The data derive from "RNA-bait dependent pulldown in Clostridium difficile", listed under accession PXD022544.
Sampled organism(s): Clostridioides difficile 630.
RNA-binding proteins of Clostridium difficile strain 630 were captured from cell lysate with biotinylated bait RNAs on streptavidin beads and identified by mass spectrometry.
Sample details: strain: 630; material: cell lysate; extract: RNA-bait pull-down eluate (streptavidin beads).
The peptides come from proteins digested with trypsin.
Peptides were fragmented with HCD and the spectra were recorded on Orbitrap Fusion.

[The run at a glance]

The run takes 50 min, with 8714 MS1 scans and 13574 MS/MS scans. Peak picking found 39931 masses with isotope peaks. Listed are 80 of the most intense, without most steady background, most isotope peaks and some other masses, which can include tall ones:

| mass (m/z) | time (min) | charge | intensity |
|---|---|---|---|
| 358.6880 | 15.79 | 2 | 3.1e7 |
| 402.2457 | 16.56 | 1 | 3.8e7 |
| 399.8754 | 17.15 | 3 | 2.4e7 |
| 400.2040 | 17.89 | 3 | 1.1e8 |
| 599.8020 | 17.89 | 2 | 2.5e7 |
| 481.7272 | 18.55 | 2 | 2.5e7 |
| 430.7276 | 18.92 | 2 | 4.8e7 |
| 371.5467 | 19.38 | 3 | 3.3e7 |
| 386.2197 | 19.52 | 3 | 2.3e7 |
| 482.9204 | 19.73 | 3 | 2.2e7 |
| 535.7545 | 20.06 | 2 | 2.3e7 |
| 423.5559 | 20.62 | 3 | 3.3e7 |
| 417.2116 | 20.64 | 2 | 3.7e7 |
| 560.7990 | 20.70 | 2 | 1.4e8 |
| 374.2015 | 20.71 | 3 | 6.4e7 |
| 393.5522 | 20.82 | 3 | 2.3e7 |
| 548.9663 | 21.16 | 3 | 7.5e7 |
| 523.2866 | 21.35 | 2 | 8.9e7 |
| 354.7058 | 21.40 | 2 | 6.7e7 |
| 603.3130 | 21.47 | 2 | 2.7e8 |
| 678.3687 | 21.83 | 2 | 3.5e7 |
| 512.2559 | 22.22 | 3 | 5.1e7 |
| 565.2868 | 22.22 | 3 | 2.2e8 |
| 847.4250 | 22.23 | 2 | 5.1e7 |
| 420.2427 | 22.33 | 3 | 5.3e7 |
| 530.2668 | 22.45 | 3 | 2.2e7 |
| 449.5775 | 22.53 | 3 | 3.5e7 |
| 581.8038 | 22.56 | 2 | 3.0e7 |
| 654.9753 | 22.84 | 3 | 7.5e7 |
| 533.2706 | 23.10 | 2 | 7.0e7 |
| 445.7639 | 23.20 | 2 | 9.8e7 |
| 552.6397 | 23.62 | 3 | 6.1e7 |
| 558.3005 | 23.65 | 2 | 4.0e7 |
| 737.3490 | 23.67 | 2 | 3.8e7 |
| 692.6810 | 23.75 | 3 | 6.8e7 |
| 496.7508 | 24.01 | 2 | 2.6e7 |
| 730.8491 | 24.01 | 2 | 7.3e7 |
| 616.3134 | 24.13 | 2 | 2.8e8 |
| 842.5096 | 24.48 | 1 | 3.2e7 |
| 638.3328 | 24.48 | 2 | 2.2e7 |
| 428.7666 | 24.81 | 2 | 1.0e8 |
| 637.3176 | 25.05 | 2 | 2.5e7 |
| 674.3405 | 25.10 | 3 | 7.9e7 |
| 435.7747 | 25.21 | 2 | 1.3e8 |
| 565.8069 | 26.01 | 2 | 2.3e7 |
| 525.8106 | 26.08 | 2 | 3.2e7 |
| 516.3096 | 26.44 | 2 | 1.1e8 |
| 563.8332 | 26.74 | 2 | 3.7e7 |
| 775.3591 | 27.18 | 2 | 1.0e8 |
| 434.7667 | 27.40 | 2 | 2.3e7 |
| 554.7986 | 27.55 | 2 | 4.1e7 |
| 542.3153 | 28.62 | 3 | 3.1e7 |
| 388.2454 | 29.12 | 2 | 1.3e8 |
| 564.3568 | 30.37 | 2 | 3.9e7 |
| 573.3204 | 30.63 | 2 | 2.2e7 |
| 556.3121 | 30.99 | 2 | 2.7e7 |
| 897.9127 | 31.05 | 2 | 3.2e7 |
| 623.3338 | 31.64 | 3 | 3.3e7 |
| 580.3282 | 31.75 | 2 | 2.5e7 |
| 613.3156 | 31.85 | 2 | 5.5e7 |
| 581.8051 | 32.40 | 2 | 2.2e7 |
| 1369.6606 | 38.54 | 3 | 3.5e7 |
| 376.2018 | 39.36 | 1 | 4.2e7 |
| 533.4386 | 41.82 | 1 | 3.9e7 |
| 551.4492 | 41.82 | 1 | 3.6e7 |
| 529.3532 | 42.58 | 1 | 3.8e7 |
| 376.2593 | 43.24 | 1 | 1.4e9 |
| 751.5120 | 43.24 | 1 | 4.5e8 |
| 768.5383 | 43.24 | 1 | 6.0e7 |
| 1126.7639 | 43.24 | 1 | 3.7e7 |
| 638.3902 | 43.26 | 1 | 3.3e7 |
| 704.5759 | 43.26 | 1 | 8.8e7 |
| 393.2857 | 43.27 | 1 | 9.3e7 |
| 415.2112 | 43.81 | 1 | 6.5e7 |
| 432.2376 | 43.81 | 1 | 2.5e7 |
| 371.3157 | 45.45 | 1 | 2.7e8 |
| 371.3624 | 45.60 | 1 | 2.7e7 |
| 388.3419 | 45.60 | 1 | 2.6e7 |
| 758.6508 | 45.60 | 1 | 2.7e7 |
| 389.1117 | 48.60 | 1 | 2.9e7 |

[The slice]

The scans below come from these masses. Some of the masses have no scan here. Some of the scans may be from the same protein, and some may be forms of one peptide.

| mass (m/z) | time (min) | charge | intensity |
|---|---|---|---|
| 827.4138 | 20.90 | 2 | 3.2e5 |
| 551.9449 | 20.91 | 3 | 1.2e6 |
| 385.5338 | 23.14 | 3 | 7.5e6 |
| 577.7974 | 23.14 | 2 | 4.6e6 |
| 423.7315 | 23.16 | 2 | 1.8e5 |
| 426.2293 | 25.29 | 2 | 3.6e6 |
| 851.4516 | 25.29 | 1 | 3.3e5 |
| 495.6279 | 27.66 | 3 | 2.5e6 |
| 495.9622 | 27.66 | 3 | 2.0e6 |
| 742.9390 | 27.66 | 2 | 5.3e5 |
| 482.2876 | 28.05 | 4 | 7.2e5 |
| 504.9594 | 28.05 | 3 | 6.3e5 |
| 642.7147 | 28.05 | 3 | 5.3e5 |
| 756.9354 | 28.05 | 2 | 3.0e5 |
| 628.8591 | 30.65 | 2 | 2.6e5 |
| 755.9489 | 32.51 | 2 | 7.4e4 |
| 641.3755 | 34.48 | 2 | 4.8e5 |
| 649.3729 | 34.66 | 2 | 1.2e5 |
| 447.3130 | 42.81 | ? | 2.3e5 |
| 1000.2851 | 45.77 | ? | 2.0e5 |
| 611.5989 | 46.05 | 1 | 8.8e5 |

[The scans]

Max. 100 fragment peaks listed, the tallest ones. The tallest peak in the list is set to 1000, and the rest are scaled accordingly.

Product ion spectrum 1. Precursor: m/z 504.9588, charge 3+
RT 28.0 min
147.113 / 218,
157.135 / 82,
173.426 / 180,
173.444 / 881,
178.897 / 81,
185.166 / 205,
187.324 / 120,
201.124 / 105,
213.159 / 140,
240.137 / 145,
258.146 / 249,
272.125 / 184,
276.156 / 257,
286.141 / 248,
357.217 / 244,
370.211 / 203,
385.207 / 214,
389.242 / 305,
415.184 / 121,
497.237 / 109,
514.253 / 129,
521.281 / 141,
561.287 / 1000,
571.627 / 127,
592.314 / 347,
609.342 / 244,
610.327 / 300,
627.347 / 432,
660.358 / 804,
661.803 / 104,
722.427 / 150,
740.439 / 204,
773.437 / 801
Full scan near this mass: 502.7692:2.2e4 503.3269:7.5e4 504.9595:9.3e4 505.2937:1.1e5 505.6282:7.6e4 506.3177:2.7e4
Peak annotations: y1 147.113; internal LV-CO 185.166; internal LV 213.159; b2-H2O 240.137; b2 258.146; internal VGD 272.125; y2 276.156; internal GDI 286.141; internal IANA 370.211; internal LVGD 385.207; y3 389.242; internal GDIE 415.184; y5 561.287; b6-H2O 609.342; b6-NH3 610.327; b6 627.347; y6 660.358; b7-H2O 722.427; b7 740.439; y7 773.437
Call: EKIANAILVGDIEK
Estimated confidence: 0.99
Close rivals: n/a
From: Phosphate butyryltransferase (ptb, Q18CK4)

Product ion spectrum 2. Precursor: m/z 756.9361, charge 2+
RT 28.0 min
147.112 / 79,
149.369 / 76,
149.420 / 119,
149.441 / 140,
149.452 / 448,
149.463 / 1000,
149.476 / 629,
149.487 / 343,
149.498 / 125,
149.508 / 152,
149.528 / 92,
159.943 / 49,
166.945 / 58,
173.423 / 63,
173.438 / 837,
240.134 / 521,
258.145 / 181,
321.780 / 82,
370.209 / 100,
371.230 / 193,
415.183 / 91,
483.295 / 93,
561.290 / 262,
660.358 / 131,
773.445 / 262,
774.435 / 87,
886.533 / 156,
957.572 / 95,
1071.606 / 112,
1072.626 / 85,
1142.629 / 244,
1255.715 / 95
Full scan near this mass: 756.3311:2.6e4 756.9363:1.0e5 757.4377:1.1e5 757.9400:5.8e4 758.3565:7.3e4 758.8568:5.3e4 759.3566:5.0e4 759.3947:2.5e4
Same neutral mass as scan 1, at another charge and at about the same time. The peaks in common include scan 1's b2, y1, y5, y6 and y7.
Peak annotations: y1 147.112; b2-H2O 240.134; b2 258.145; internal IANA 370.209; b3 371.230; internal GDIE 415.183; y5 561.290; y6 660.358; y7 773.445; y8 886.533; y9 957.572; y10 1071.606; y11 1142.629; y12 1255.715
Call: EKIANAILVGDIEK
Estimated confidence: 0.99
Close rivals: n/a
From: Phosphate butyryltransferase (ptb, Q18CK4)

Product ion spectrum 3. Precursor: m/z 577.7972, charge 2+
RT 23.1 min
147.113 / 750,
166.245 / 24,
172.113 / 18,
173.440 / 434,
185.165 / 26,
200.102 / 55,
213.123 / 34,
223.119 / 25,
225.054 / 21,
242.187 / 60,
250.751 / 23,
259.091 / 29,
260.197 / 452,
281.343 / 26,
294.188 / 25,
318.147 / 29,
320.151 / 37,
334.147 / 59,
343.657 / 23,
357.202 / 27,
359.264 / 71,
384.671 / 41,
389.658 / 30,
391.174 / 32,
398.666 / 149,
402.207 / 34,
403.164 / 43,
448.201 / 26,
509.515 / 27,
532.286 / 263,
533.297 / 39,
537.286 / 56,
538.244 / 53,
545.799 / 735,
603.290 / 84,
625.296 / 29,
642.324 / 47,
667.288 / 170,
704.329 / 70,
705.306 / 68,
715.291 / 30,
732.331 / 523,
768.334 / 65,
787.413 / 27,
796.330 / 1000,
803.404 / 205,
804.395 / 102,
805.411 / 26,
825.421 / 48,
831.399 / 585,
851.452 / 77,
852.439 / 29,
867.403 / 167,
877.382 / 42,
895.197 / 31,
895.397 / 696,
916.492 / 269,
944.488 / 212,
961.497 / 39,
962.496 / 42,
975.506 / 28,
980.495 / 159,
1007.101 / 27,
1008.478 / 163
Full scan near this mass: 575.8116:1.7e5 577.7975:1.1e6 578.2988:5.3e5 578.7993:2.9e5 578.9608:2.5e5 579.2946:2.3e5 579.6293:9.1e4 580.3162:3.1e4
Peak annotations: y1 147.113; y2-H2O 242.187; internal EE 259.091; y2 260.197; b5²⁺ 334.147; y3 359.264; b6-H2O²⁺ 389.658; b3 391.174; b6²⁺ 398.666; b7²⁺ 448.201; b4 538.244; precursor-CH4SO²⁺ 545.799; b5-CH4SO 603.290; b5 667.288; b6-CH4SO 732.331; a6 768.334; b6 796.330; b7-CH4SO 831.399; y7 851.452; a7 867.403; b7-H2O 877.382; b7 895.397; b8-CH4SO 944.488; b8 1008.478
Call: M(+15.99)RSFEEVIK
Estimated confidence: 0.99
Close rivals: n/a
From: Phosphate butyryltransferase (ptb, Q18CK4)

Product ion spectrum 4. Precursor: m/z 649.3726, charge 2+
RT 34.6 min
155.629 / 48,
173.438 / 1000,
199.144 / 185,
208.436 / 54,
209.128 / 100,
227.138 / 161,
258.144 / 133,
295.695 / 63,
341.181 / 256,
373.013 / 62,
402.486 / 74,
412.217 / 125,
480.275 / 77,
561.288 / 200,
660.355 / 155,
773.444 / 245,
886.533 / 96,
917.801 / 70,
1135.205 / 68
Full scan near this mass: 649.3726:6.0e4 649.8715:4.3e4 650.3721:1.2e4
Relative to scan 1, this peptide measures about 215.12 Da lighter. Shared peaks include that scan's y5, y6 and y7. Shifted by that mass: scan 1's b6 to 412.217 (b4 here).
Peak annotations: a2 199.144; b2-H2O 209.128; b2 227.138; y2-H2O 258.144; b3 341.181; b4 412.217; y5 561.288; y6 660.355; y7 773.444; y8 886.533
Call: (+42.01)-IANAILVGDIEK
Estimated confidence: 0.85
Close rivals: anything else, 0.15
From: Phosphate butyryltransferase (ptb, Q18CK4)

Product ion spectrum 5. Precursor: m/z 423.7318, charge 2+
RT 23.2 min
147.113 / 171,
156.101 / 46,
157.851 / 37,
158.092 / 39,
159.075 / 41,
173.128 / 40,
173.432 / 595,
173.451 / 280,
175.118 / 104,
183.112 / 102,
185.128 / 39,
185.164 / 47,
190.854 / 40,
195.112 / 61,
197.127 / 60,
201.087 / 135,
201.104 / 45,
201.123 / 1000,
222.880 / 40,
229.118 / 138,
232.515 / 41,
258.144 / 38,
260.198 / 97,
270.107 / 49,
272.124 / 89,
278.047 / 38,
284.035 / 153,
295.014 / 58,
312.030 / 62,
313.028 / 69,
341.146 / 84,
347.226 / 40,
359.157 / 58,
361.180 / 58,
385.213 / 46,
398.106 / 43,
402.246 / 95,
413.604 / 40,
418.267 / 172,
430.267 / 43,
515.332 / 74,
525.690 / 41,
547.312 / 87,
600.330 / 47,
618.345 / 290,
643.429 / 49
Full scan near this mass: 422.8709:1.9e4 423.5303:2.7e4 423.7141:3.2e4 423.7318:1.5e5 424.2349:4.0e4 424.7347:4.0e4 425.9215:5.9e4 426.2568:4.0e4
Peak annotations: y1 147.113; internal AS 159.075; internal LA 185.128; internal AE 201.087; a2 201.123; b2 229.118; y2 260.198; internal AEA 272.124; y3 347.226; internal AEAS 359.157; y4 418.267; y5 547.312; y6-H2O 600.330; y6 618.345
Call: DLAEASLK
Estimated confidence: 0.99
Close rivals: n/a
From: Phosphate butyryltransferase (ptb, Q18CK4)

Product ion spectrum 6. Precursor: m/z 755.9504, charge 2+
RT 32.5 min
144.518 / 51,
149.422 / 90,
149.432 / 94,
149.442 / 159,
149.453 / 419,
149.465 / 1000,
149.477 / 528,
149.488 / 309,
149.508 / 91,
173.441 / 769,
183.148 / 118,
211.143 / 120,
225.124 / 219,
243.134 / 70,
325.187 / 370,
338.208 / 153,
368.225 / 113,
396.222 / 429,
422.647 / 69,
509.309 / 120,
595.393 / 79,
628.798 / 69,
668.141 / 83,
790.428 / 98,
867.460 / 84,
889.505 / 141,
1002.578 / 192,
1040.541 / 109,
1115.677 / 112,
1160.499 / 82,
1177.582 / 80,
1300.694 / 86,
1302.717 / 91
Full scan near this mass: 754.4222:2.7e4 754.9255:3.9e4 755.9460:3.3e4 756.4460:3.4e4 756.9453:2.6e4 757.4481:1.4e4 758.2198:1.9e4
Peak annotations: a2 183.148; b2 211.143; b3 325.187; b4 396.222; b5 509.309; y7 790.428; y8 889.505; y9 1002.578; y10 1115.677
Call: (+26.02)-IANAILVGDIEKTK
Estimated confidence: 0.40
Close rivals: anything else, 0.60
From: Phosphate butyryltransferase (ptb, Q18CK4), if the peptide is right

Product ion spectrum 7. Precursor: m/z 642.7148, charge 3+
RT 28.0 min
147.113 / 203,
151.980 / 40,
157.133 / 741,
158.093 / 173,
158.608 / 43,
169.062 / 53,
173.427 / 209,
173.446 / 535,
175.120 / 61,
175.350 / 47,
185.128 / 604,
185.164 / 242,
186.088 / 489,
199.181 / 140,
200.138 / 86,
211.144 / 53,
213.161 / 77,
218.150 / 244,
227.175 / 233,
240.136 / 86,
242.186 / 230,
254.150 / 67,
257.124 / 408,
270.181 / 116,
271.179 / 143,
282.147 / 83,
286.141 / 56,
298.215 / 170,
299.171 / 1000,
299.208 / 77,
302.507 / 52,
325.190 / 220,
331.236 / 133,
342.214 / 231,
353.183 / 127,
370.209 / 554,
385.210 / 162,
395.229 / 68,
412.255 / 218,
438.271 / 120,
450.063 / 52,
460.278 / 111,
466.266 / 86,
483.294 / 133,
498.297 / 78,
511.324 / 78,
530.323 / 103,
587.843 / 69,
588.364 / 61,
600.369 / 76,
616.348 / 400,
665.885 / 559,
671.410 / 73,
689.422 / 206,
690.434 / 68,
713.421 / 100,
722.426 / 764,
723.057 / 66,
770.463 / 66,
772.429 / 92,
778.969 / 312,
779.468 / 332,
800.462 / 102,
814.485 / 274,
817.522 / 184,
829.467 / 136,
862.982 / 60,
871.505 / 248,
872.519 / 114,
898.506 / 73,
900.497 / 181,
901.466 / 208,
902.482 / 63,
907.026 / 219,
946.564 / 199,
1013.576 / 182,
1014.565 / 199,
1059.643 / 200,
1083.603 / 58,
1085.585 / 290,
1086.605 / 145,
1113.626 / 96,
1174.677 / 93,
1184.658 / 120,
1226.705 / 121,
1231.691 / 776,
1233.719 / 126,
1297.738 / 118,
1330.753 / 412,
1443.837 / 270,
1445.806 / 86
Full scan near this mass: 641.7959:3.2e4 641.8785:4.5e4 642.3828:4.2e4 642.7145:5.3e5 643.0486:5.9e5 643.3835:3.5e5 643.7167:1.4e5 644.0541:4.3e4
Peak annotations: y1 147.113; a2 157.133; internal AN-CO 158.093; b2 185.128; internal LV-CO 185.164; internal AN 186.088; internal IL-CO 199.181; y2-H2O 200.138; internal LV 213.161; y2 218.150; internal IL 227.175; internal ANA 257.124; internal LVG 270.181; a3 271.179; b3-NH3 282.147; internal GDI 286.141; internal AIL 298.215; b3 299.171; y3 331.236; a4 342.214; b4-NH3 353.183; b4 370.209; internal LVGD 385.210; internal NAIL 412.255; y4 460.278; b5-NH3 466.266; b5 483.294; y9²⁺ 530.323; y10²⁺ 587.843; y5 588.364; y11²⁺ 616.348; y12²⁺ 665.885; y6-H2O 671.410; y6 689.422; y13-H2O²⁺ 713.421; y13²⁺ 722.426; y14-NH3²⁺ 770.463; y14²⁺ 778.969; y14²⁺+i 779.468; y15²⁺ 814.485; y7 817.522; y16²⁺ 871.505; y17-NH3²⁺ 898.506; y17²⁺ 907.026; y8 946.564; y9 1059.643; y10 1174.677; y11 1231.691; y12 1330.753; y13 1443.837
Call: IANAILVGDIEKTKEIAK
Estimated confidence: 0.99
Close rivals: n/a
From: Phosphate butyryltransferase (ptb, Q18CK4)

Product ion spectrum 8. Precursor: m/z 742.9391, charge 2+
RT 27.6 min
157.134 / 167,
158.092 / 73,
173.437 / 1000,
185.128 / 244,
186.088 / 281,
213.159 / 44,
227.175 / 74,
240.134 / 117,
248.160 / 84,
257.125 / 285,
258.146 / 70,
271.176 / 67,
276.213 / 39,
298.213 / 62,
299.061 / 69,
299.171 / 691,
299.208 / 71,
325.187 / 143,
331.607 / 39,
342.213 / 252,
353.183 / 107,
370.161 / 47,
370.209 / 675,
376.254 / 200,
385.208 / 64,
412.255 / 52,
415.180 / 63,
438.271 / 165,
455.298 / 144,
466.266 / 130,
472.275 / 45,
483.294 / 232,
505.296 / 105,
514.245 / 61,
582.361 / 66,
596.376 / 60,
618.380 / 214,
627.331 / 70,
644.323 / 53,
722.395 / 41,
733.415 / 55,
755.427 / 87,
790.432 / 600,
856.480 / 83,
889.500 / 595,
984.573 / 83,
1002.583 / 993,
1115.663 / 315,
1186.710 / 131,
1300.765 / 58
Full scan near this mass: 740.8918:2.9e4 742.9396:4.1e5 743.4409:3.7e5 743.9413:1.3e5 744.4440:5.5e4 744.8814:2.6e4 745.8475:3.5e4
Against scan 7, this peptide measures about 441.26 Da lighter. Shared peaks include that scan's b2, b3, b4 and b5. Shifted by that mass: scan 7's y6 to 248.160 (y2 here), y7 to 376.254 (y3 here), y8 to 505.296 (y4 here), y9 to 618.380 (y5 here), y10 to 733.415 (y6 here).
Peak annotations: a2 157.134; internal AN-CO 158.092; b2 185.128; internal AN 186.088; internal LV 213.159; internal IL 227.175; internal EK-H2O 240.134; y2 248.160; internal ANA 257.125; internal EK 258.146; a3 271.176; internal AIL 298.213; b3 299.171; a4 342.213; b4-NH3 353.183; b4 370.209; y3 376.254; internal LVGD 385.208; internal NAIL 412.255; internal GDIE 415.180; a5 455.298; b5-NH3 466.266; internal IEKT 472.275; b5 483.294; y4 505.296; b6 596.376; y5 618.380; y6 733.415; y7 790.432; y8 889.500; y9-H2O 984.573; y9 1002.583; y10 1115.663; y11 1186.710; y12 1300.765
Call: IANAILVGDIEKTK
Estimated confidence: 0.99
Close rivals: n/a
From: Phosphate butyryltransferase (ptb, Q18CK4)

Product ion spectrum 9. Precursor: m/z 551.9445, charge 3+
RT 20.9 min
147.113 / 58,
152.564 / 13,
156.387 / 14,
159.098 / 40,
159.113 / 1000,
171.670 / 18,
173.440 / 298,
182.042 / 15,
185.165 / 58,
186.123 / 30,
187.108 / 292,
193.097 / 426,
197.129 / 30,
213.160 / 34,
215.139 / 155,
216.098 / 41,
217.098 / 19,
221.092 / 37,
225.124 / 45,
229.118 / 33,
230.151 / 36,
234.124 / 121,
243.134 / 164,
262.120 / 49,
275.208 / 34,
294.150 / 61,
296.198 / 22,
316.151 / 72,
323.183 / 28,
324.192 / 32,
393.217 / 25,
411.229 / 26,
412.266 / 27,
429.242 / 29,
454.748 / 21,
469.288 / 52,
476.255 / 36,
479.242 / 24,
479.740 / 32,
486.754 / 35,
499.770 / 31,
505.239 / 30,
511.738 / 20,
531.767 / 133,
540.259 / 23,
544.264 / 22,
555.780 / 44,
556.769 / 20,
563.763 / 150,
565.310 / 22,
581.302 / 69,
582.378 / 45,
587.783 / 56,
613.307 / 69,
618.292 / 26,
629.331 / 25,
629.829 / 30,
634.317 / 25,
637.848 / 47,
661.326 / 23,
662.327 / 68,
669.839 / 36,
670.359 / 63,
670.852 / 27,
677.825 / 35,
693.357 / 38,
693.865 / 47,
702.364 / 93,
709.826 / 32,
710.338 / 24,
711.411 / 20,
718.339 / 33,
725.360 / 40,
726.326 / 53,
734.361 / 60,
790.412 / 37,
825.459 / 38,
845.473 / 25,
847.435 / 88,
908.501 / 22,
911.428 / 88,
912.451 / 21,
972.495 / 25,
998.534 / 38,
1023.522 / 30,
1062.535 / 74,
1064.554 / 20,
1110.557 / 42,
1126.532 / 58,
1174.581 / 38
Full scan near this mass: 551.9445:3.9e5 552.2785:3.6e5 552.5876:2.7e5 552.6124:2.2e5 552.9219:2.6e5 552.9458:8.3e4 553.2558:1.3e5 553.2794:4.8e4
Peak annotations: y1 147.113; a2 159.113; b2 187.108; y2-CH4SO 230.151; y4-NH3²⁺ 262.120; y2 294.150; b3 316.151; y3 393.217; b4-H2O 411.229; b4 429.242; y4-CH4SO 476.255; y9-NH3²⁺ 511.738; y10-CH4SO²⁺ 531.767; y4 540.259; y10²⁺ 563.763; y11-CH4SO²⁺ 581.302; y11²⁺ 613.307; y12-CH4SO²⁺ 637.848; y12-NH3²⁺ 661.326; y12²⁺ 669.839; y13-CH4SO²⁺ 702.364; y13-H2O²⁺ 725.360; y6 726.326; y13²⁺ 734.361; y7-CH4SO 790.412; y8-CH4SO 847.435; y8 911.428; y10 1126.532
Call: SVELVSQGKADM(+15.99)VM(+15.99)K
Estimated confidence: 0.99
Close rivals: n/a
From: Phosphate butyryltransferase (ptb, Q18CK4)

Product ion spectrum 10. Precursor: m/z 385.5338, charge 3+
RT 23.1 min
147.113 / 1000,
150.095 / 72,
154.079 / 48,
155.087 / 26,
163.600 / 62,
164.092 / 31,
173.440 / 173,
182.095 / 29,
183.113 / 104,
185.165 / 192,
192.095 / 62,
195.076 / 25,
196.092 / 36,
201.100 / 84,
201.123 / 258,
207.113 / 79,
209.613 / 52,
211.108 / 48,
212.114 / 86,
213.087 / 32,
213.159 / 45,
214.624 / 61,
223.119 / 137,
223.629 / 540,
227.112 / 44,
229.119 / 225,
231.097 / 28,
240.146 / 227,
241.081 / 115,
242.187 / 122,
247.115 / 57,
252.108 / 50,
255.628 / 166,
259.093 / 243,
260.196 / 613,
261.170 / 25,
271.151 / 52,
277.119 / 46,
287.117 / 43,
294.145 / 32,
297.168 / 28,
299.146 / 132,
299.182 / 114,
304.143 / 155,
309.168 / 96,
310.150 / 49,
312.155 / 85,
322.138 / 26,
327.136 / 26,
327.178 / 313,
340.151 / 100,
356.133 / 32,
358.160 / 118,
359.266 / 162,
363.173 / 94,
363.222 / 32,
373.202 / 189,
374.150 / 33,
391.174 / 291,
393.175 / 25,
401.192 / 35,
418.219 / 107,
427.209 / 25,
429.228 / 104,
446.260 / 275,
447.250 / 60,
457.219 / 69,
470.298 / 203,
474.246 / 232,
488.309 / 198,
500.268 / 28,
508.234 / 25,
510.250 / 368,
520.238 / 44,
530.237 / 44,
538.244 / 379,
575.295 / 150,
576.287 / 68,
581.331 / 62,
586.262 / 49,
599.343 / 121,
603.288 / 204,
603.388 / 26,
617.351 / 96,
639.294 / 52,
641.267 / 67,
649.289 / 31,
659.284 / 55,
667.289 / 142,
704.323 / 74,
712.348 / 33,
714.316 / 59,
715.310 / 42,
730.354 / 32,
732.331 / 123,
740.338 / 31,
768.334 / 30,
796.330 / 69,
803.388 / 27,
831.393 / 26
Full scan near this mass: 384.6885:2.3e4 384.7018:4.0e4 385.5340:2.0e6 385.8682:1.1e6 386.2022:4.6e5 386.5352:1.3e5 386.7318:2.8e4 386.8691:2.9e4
The same neutral mass as scan 3, at another charge and at about the same time. Shared peaks include scan 3's b3, b4, b5, b6, y1, y2 and y3.
Peak annotations: y1 147.113; b3²⁺ 196.092; b2-CH4SO 240.146; y2-H2O 242.187; y2 260.196; b2-NH3 287.117; b2 304.143; b3-CH4SO 327.178; internal EEV-H2O 340.151; internal EEV 358.160; y3 359.266; b3-NH3 374.150; b3 391.174; y4-H2O 470.298; b4-CH4SO 474.246; y4 488.309; a4 510.250; b4-H2O 520.238; b4 538.244; y5-H2O 599.343; b5-CH4SO 603.288; y5 617.351; a5 639.294; b5 667.289; b6-CH4SO 732.331; a6 768.334; b6 796.330
Call: M(+15.99)RSFEEVIK
Estimated confidence: 0.99
Close rivals: n/a
From: Phosphate butyryltransferase (ptb, Q18CK4)

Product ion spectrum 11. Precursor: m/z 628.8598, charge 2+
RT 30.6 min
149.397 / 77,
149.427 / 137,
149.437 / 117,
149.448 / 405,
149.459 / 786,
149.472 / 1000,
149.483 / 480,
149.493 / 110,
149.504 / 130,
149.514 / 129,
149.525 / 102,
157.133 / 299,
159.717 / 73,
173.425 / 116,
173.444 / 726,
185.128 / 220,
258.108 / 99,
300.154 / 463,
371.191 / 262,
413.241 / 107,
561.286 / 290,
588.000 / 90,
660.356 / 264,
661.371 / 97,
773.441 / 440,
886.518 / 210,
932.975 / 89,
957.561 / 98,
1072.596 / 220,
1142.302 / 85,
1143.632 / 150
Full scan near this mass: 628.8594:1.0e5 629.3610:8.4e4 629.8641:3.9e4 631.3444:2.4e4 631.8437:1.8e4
Relative to scan 4, the neutral mass is about 41.03 Da lighter. Shared peaks include scan 4's y5, y6, y7 and y8. Shifted by that mass: scan 4's b3 to 300.154, b4 to 371.191.
Peak annotations: a2 157.133; b2 185.128; internal AN(+0.98)A 258.108; b3 300.154; b4 371.191; internal N(+0.98)AIL 413.241; y5 561.286; y6 660.356; y7 773.441; y8 886.518; y9 957.561; y10 1072.596; y11 1143.632
Call: IAN(+0.98)AILVGDIEK
Estimated confidence: 0.99
Close rivals: n/a
From: Phosphate butyryltransferase (ptb, Q18CK4)

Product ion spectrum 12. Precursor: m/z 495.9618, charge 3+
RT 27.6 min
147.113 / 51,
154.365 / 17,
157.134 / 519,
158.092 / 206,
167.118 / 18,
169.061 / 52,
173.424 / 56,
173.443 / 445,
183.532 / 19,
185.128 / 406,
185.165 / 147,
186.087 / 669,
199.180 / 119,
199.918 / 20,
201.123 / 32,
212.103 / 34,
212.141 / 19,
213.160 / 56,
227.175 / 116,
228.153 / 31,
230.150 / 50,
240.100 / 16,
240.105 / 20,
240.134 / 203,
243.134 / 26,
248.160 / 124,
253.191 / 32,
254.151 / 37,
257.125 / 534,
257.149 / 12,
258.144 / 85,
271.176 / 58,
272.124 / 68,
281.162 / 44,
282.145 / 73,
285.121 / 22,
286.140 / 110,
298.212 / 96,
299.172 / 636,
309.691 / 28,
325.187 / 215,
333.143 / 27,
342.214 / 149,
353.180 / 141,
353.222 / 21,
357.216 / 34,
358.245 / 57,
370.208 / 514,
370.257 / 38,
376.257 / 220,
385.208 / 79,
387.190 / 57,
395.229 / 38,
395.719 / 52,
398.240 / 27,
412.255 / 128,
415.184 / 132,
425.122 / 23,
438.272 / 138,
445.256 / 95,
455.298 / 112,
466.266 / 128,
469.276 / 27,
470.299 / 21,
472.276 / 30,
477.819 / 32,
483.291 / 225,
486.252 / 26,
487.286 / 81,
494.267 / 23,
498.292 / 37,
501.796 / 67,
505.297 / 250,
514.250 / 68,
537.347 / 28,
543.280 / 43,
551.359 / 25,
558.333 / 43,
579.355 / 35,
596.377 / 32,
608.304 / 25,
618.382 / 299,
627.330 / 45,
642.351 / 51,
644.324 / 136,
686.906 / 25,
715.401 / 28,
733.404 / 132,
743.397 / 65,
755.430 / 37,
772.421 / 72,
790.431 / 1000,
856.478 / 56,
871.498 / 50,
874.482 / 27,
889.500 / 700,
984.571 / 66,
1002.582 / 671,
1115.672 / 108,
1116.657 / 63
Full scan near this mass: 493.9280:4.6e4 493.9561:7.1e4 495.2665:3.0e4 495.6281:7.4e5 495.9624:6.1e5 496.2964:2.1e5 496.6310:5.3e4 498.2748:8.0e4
Peak annotations: y1 147.113; a2 157.134; internal AN-CO 158.092; b2-H2O 167.118; b2 185.128; internal LV-CO 185.165; internal AN 186.087; internal IL-CO 199.180; internal LV 213.160; internal IL 227.175; y2-H2O 230.150; internal EK-H2O 240.134; internal IE 243.134; y2 248.160; internal ANA 257.125; internal EK 258.144; a3 271.176; internal VGD 272.124; b3-H2O 281.162; b3-NH3 282.145; internal GDI 286.140; internal AIL 298.212; b3 299.172; y5²⁺ 309.691; a4 342.214; b4-NH3 353.180; y3-H2O 358.245; b4 370.208; y3 376.257; internal LVGD 385.208; y7²⁺ 395.719; internal NAIL 412.255; internal GDIE 415.184; y8²⁺ 445.256; a5 455.298; b5-NH3 466.266; internal IEKT 472.276; b5 483.291; internal DIEK 486.252; y4-H2O 487.286; y9²⁺ 501.796; y4 505.297; y10²⁺ 558.333; b6-NH3 579.355; b6 596.377; y5 618.382; y6-H2O 715.401; y6 733.404; y7-H2O 772.421; y7 790.431; y8-H2O 871.498; y8 889.500; y9-H2O 984.571; y9 1002.582; y10 1115.672
Call: IANAILVGDIEKTK via the M+1 peak
Estimated confidence: 0.99
Close rivals: n/a
From: Phosphate butyryltransferase (ptb, Q18CK4)

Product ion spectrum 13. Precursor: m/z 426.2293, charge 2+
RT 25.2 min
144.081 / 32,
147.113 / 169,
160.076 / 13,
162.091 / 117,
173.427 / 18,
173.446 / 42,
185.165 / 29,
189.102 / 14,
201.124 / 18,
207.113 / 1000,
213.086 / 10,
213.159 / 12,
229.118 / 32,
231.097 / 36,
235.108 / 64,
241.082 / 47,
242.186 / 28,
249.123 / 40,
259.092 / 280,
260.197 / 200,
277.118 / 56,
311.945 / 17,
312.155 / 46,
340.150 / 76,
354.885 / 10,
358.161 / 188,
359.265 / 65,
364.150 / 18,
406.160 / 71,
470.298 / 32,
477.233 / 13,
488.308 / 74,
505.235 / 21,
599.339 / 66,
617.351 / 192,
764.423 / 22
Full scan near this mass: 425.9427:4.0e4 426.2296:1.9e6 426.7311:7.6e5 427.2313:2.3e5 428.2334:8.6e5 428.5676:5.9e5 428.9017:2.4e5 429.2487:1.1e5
Against scan 10, this peptide measures about 303.14 Da lighter. The peaks in common include scan 10's y1, y2, y3, y4 and y5. Moved by the same mass: scan 10's b4 to 235.108 (b2 here), b5 to 364.150 (b3 here).
Peak annotations: y1 147.113; internal VI-CO 185.165; internal EV-CO 201.124; a2 207.113; internal VI 213.159; internal EV 229.118; internal EE-CO 231.097; b2 235.108; internal EE-H2O 241.082; y2-H2O 242.186; internal FE-CO 249.123; internal EE 259.092; y2 260.197; internal FE 277.118; internal EEV-H2O 340.150; internal EEV 358.161; y3 359.265; b3 364.150; internal FEE 406.160; y4-H2O 470.298; y4 488.308; y5-H2O 599.339; y5 617.351; y6 764.423
Call: SFEEVIK
Estimated confidence: 0.99
Close rivals: n/a
From: Phosphate butyryltransferase (ptb, Q18CK4)

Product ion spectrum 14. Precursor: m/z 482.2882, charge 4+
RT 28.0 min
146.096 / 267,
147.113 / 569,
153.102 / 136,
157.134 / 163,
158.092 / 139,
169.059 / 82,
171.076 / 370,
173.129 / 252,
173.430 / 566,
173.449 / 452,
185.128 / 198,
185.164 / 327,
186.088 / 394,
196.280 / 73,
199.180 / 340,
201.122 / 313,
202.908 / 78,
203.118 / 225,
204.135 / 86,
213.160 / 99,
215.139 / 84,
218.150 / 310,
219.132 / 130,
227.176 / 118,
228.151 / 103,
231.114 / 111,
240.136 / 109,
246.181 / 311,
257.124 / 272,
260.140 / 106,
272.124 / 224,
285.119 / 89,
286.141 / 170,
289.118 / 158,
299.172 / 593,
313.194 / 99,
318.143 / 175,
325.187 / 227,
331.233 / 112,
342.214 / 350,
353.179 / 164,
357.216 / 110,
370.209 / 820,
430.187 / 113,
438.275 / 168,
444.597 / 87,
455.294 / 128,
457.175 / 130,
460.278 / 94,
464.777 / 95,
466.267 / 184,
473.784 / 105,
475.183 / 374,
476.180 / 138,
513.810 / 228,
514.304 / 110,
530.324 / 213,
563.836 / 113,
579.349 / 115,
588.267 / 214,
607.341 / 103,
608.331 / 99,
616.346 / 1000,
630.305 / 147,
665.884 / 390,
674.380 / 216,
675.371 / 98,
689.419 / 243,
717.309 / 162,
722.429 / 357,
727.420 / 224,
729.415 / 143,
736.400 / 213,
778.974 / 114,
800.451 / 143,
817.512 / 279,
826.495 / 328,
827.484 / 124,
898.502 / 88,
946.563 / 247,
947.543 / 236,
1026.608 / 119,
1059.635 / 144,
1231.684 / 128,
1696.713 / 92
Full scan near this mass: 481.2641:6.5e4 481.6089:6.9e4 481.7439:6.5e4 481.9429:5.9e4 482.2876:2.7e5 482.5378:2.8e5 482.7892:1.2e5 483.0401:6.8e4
Same neutral mass as scan 7, in a different charge state and at about the same time. Recurring here: scan 7's y8, y9, y9²⁺, y11, y11²⁺, y12²⁺, y13²⁺ and y14²⁺.
Peak annotations: y1 147.113; a2 157.134; b2 185.128; y2-NH3 201.122; y2 218.150; internal ANA 257.124; internal VGD 272.124; internal GDI 286.141; b3 299.172; y3 331.233; a4 342.214; b4-NH3 353.179; b4 370.209; y4 460.278; y8-H2O²⁺ 464.777; b5-NH3 466.267; y8²⁺ 473.784; y9²⁺ 530.324; b6-NH3 579.349; y11-H2O²⁺ 607.341; y11²⁺ 616.346; y12²⁺ 665.884; y6 689.419; y13²⁺ 722.429; y14²⁺ 778.974; y7 817.512; y17-NH3²⁺ 898.502; y8 946.563; y9 1059.635; y11 1231.684
Call: IANAILVGDIEKTKEIAK
Estimated confidence: 0.99
Close rivals: n/a
From: Phosphate butyryltransferase (ptb, Q18CK4)

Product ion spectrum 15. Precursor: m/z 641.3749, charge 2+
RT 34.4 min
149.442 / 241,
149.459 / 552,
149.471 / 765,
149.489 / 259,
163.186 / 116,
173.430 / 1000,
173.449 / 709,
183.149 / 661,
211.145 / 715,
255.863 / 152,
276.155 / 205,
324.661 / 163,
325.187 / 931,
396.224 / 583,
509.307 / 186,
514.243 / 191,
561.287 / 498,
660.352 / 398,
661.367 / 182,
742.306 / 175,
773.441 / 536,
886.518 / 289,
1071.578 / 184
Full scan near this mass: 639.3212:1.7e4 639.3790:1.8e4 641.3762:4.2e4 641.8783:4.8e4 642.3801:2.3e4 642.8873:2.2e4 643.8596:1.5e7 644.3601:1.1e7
Against scan 4, this peptide measures about 16.00 Da lighter. The peaks in common include scan 4's y5, y6, y7 and y8. Shifted by that mass: that scan's b2 to 211.145, b3 to 325.187, b4 to 396.224.
Peak annotations: a2 183.149; b2 211.145; y2 276.155; b3 325.187; b4 396.224; b5 509.307; y5 561.287; y6 660.352; y7 773.441; y8 886.518
Call: (+26.02)-IANAILVGDIEK
Estimated confidence: 0.90
Close rivals: n/a
From: Phosphate butyryltransferase (ptb, Q18CK4)

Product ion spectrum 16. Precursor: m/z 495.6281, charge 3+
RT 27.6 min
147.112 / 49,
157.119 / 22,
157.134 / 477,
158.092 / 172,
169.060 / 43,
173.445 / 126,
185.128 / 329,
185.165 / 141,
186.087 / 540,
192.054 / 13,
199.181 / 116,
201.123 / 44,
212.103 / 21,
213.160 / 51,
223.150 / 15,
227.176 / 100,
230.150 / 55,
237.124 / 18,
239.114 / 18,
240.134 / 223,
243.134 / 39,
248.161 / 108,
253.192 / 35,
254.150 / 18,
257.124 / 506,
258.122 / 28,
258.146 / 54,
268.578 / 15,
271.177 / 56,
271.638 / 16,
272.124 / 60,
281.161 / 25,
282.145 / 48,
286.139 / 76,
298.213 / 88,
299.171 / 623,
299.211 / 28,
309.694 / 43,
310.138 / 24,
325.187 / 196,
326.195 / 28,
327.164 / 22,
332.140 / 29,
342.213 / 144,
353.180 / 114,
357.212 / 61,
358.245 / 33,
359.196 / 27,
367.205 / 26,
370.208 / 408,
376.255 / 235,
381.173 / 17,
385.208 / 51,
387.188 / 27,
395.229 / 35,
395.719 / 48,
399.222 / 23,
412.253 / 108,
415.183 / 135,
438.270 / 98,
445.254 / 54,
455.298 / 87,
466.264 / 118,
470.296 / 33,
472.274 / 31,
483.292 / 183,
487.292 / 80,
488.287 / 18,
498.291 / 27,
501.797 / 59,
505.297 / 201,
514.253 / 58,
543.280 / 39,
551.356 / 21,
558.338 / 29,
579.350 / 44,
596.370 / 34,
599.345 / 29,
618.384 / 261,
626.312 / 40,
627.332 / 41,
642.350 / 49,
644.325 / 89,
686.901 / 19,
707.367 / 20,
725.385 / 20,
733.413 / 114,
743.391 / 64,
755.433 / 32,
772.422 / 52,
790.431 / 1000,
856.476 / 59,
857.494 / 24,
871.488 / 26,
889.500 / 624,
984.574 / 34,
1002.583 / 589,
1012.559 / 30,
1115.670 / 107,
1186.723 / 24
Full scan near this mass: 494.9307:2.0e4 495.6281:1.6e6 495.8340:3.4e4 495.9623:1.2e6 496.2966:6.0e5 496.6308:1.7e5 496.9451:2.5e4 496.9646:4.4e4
Same neutral mass as scan 8, in a different charge state and at about the same time. Shared peaks include that scan's y3, y4, y5, y6, y7, y8, y9 and y10.
Peak annotations: y1 147.112; a2 157.134; internal AN-CO 158.092; b2 185.128; internal LV-CO 185.165; internal AN 186.087; internal IL-CO 199.181; internal LV 213.160; internal IL 227.176; y2-H2O 230.150; internal EK-H2O 240.134; internal IE 243.134; y2 248.161; internal ANA 257.124; internal EK 258.146; a3 271.177; internal VGD 272.124; b3-H2O 281.161; b3-NH3 282.145; internal GDI 286.139; internal AIL 298.213; b3 299.171; y5²⁺ 309.694; a4 342.213; b4-NH3 353.180; y3-H2O 358.245; y6²⁺ 367.205; b4 370.208; y3 376.255; internal LVGD 385.208; y7²⁺ 395.719; internal NAIL 412.253; internal GDIE 415.183; y8²⁺ 445.254; a5 455.298; b5-NH3 466.264; internal IEKT 472.274; b5 483.292; y4-H2O 487.292; y9²⁺ 501.797; y4 505.297; y10²⁺ 558.338; b6-NH3 579.350; b6 596.370; y5 618.384; y6 733.413; y7-H2O 772.422; y7 790.431; y8-H2O 871.488; y8 889.500; y9-H2O 984.574; y9 1002.583; y10 1115.670
Call: IANAILVGDIEKTK
Estimated confidence: 0.99
Close rivals: n/a
From: Phosphate butyryltransferase (ptb, Q18CK4)

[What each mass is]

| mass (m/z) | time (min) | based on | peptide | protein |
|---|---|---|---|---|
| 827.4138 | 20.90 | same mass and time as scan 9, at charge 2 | SVELVSQGKADM(+15.99)VM(+15.99)K | ptb |
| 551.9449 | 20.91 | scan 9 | SVELVSQGKADM(+15.99)VM(+15.99)K | ptb |
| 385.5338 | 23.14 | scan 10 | M(+15.99)RSFEEVIK | ptb |
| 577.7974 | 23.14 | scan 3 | M(+15.99)RSFEEVIK | ptb |
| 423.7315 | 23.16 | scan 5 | DLAEASLK | ptb |
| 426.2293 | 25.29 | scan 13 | SFEEVIK | ptb |
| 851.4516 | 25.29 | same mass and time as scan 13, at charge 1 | SFEEVIK | ptb |
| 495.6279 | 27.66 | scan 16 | IANAILVGDIEKTK | ptb |
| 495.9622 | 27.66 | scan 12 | IANAILVGDIEKTK via the M+1 peak | ptb |
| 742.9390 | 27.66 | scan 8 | IANAILVGDIEKTK | ptb |
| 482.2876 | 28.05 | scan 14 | IANAILVGDIEKTKEIAK | ptb |
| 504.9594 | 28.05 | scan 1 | EKIANAILVGDIEK | ptb |
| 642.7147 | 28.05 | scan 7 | IANAILVGDIEKTKEIAK | ptb |
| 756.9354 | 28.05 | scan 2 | EKIANAILVGDIEK | ptb |
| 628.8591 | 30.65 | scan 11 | IAN(+0.98)AILVGDIEK | ptb |
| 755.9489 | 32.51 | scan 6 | (+26.02)-IANAILVGDIEKTK (only a guess) | ptb, if the peptide is right |
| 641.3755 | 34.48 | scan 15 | (+26.02)-IANAILVGDIEK | ptb |
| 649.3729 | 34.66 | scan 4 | (+42.01)-IANAILVGDIEK | ptb |
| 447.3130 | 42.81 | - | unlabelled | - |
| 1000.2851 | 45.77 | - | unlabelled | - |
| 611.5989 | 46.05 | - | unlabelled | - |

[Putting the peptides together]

- Scans 1, 2, 3, 4, 5, 7, 8, 9, 10, 11, 12, 13, 14, 15 and 16: 8 peptides of Phosphate butyryltransferase (ptb, Q18CK4). These scans cover residues 1-9, 39-58 and 74-96 of its 300 residues. Scan 6 may belong here too.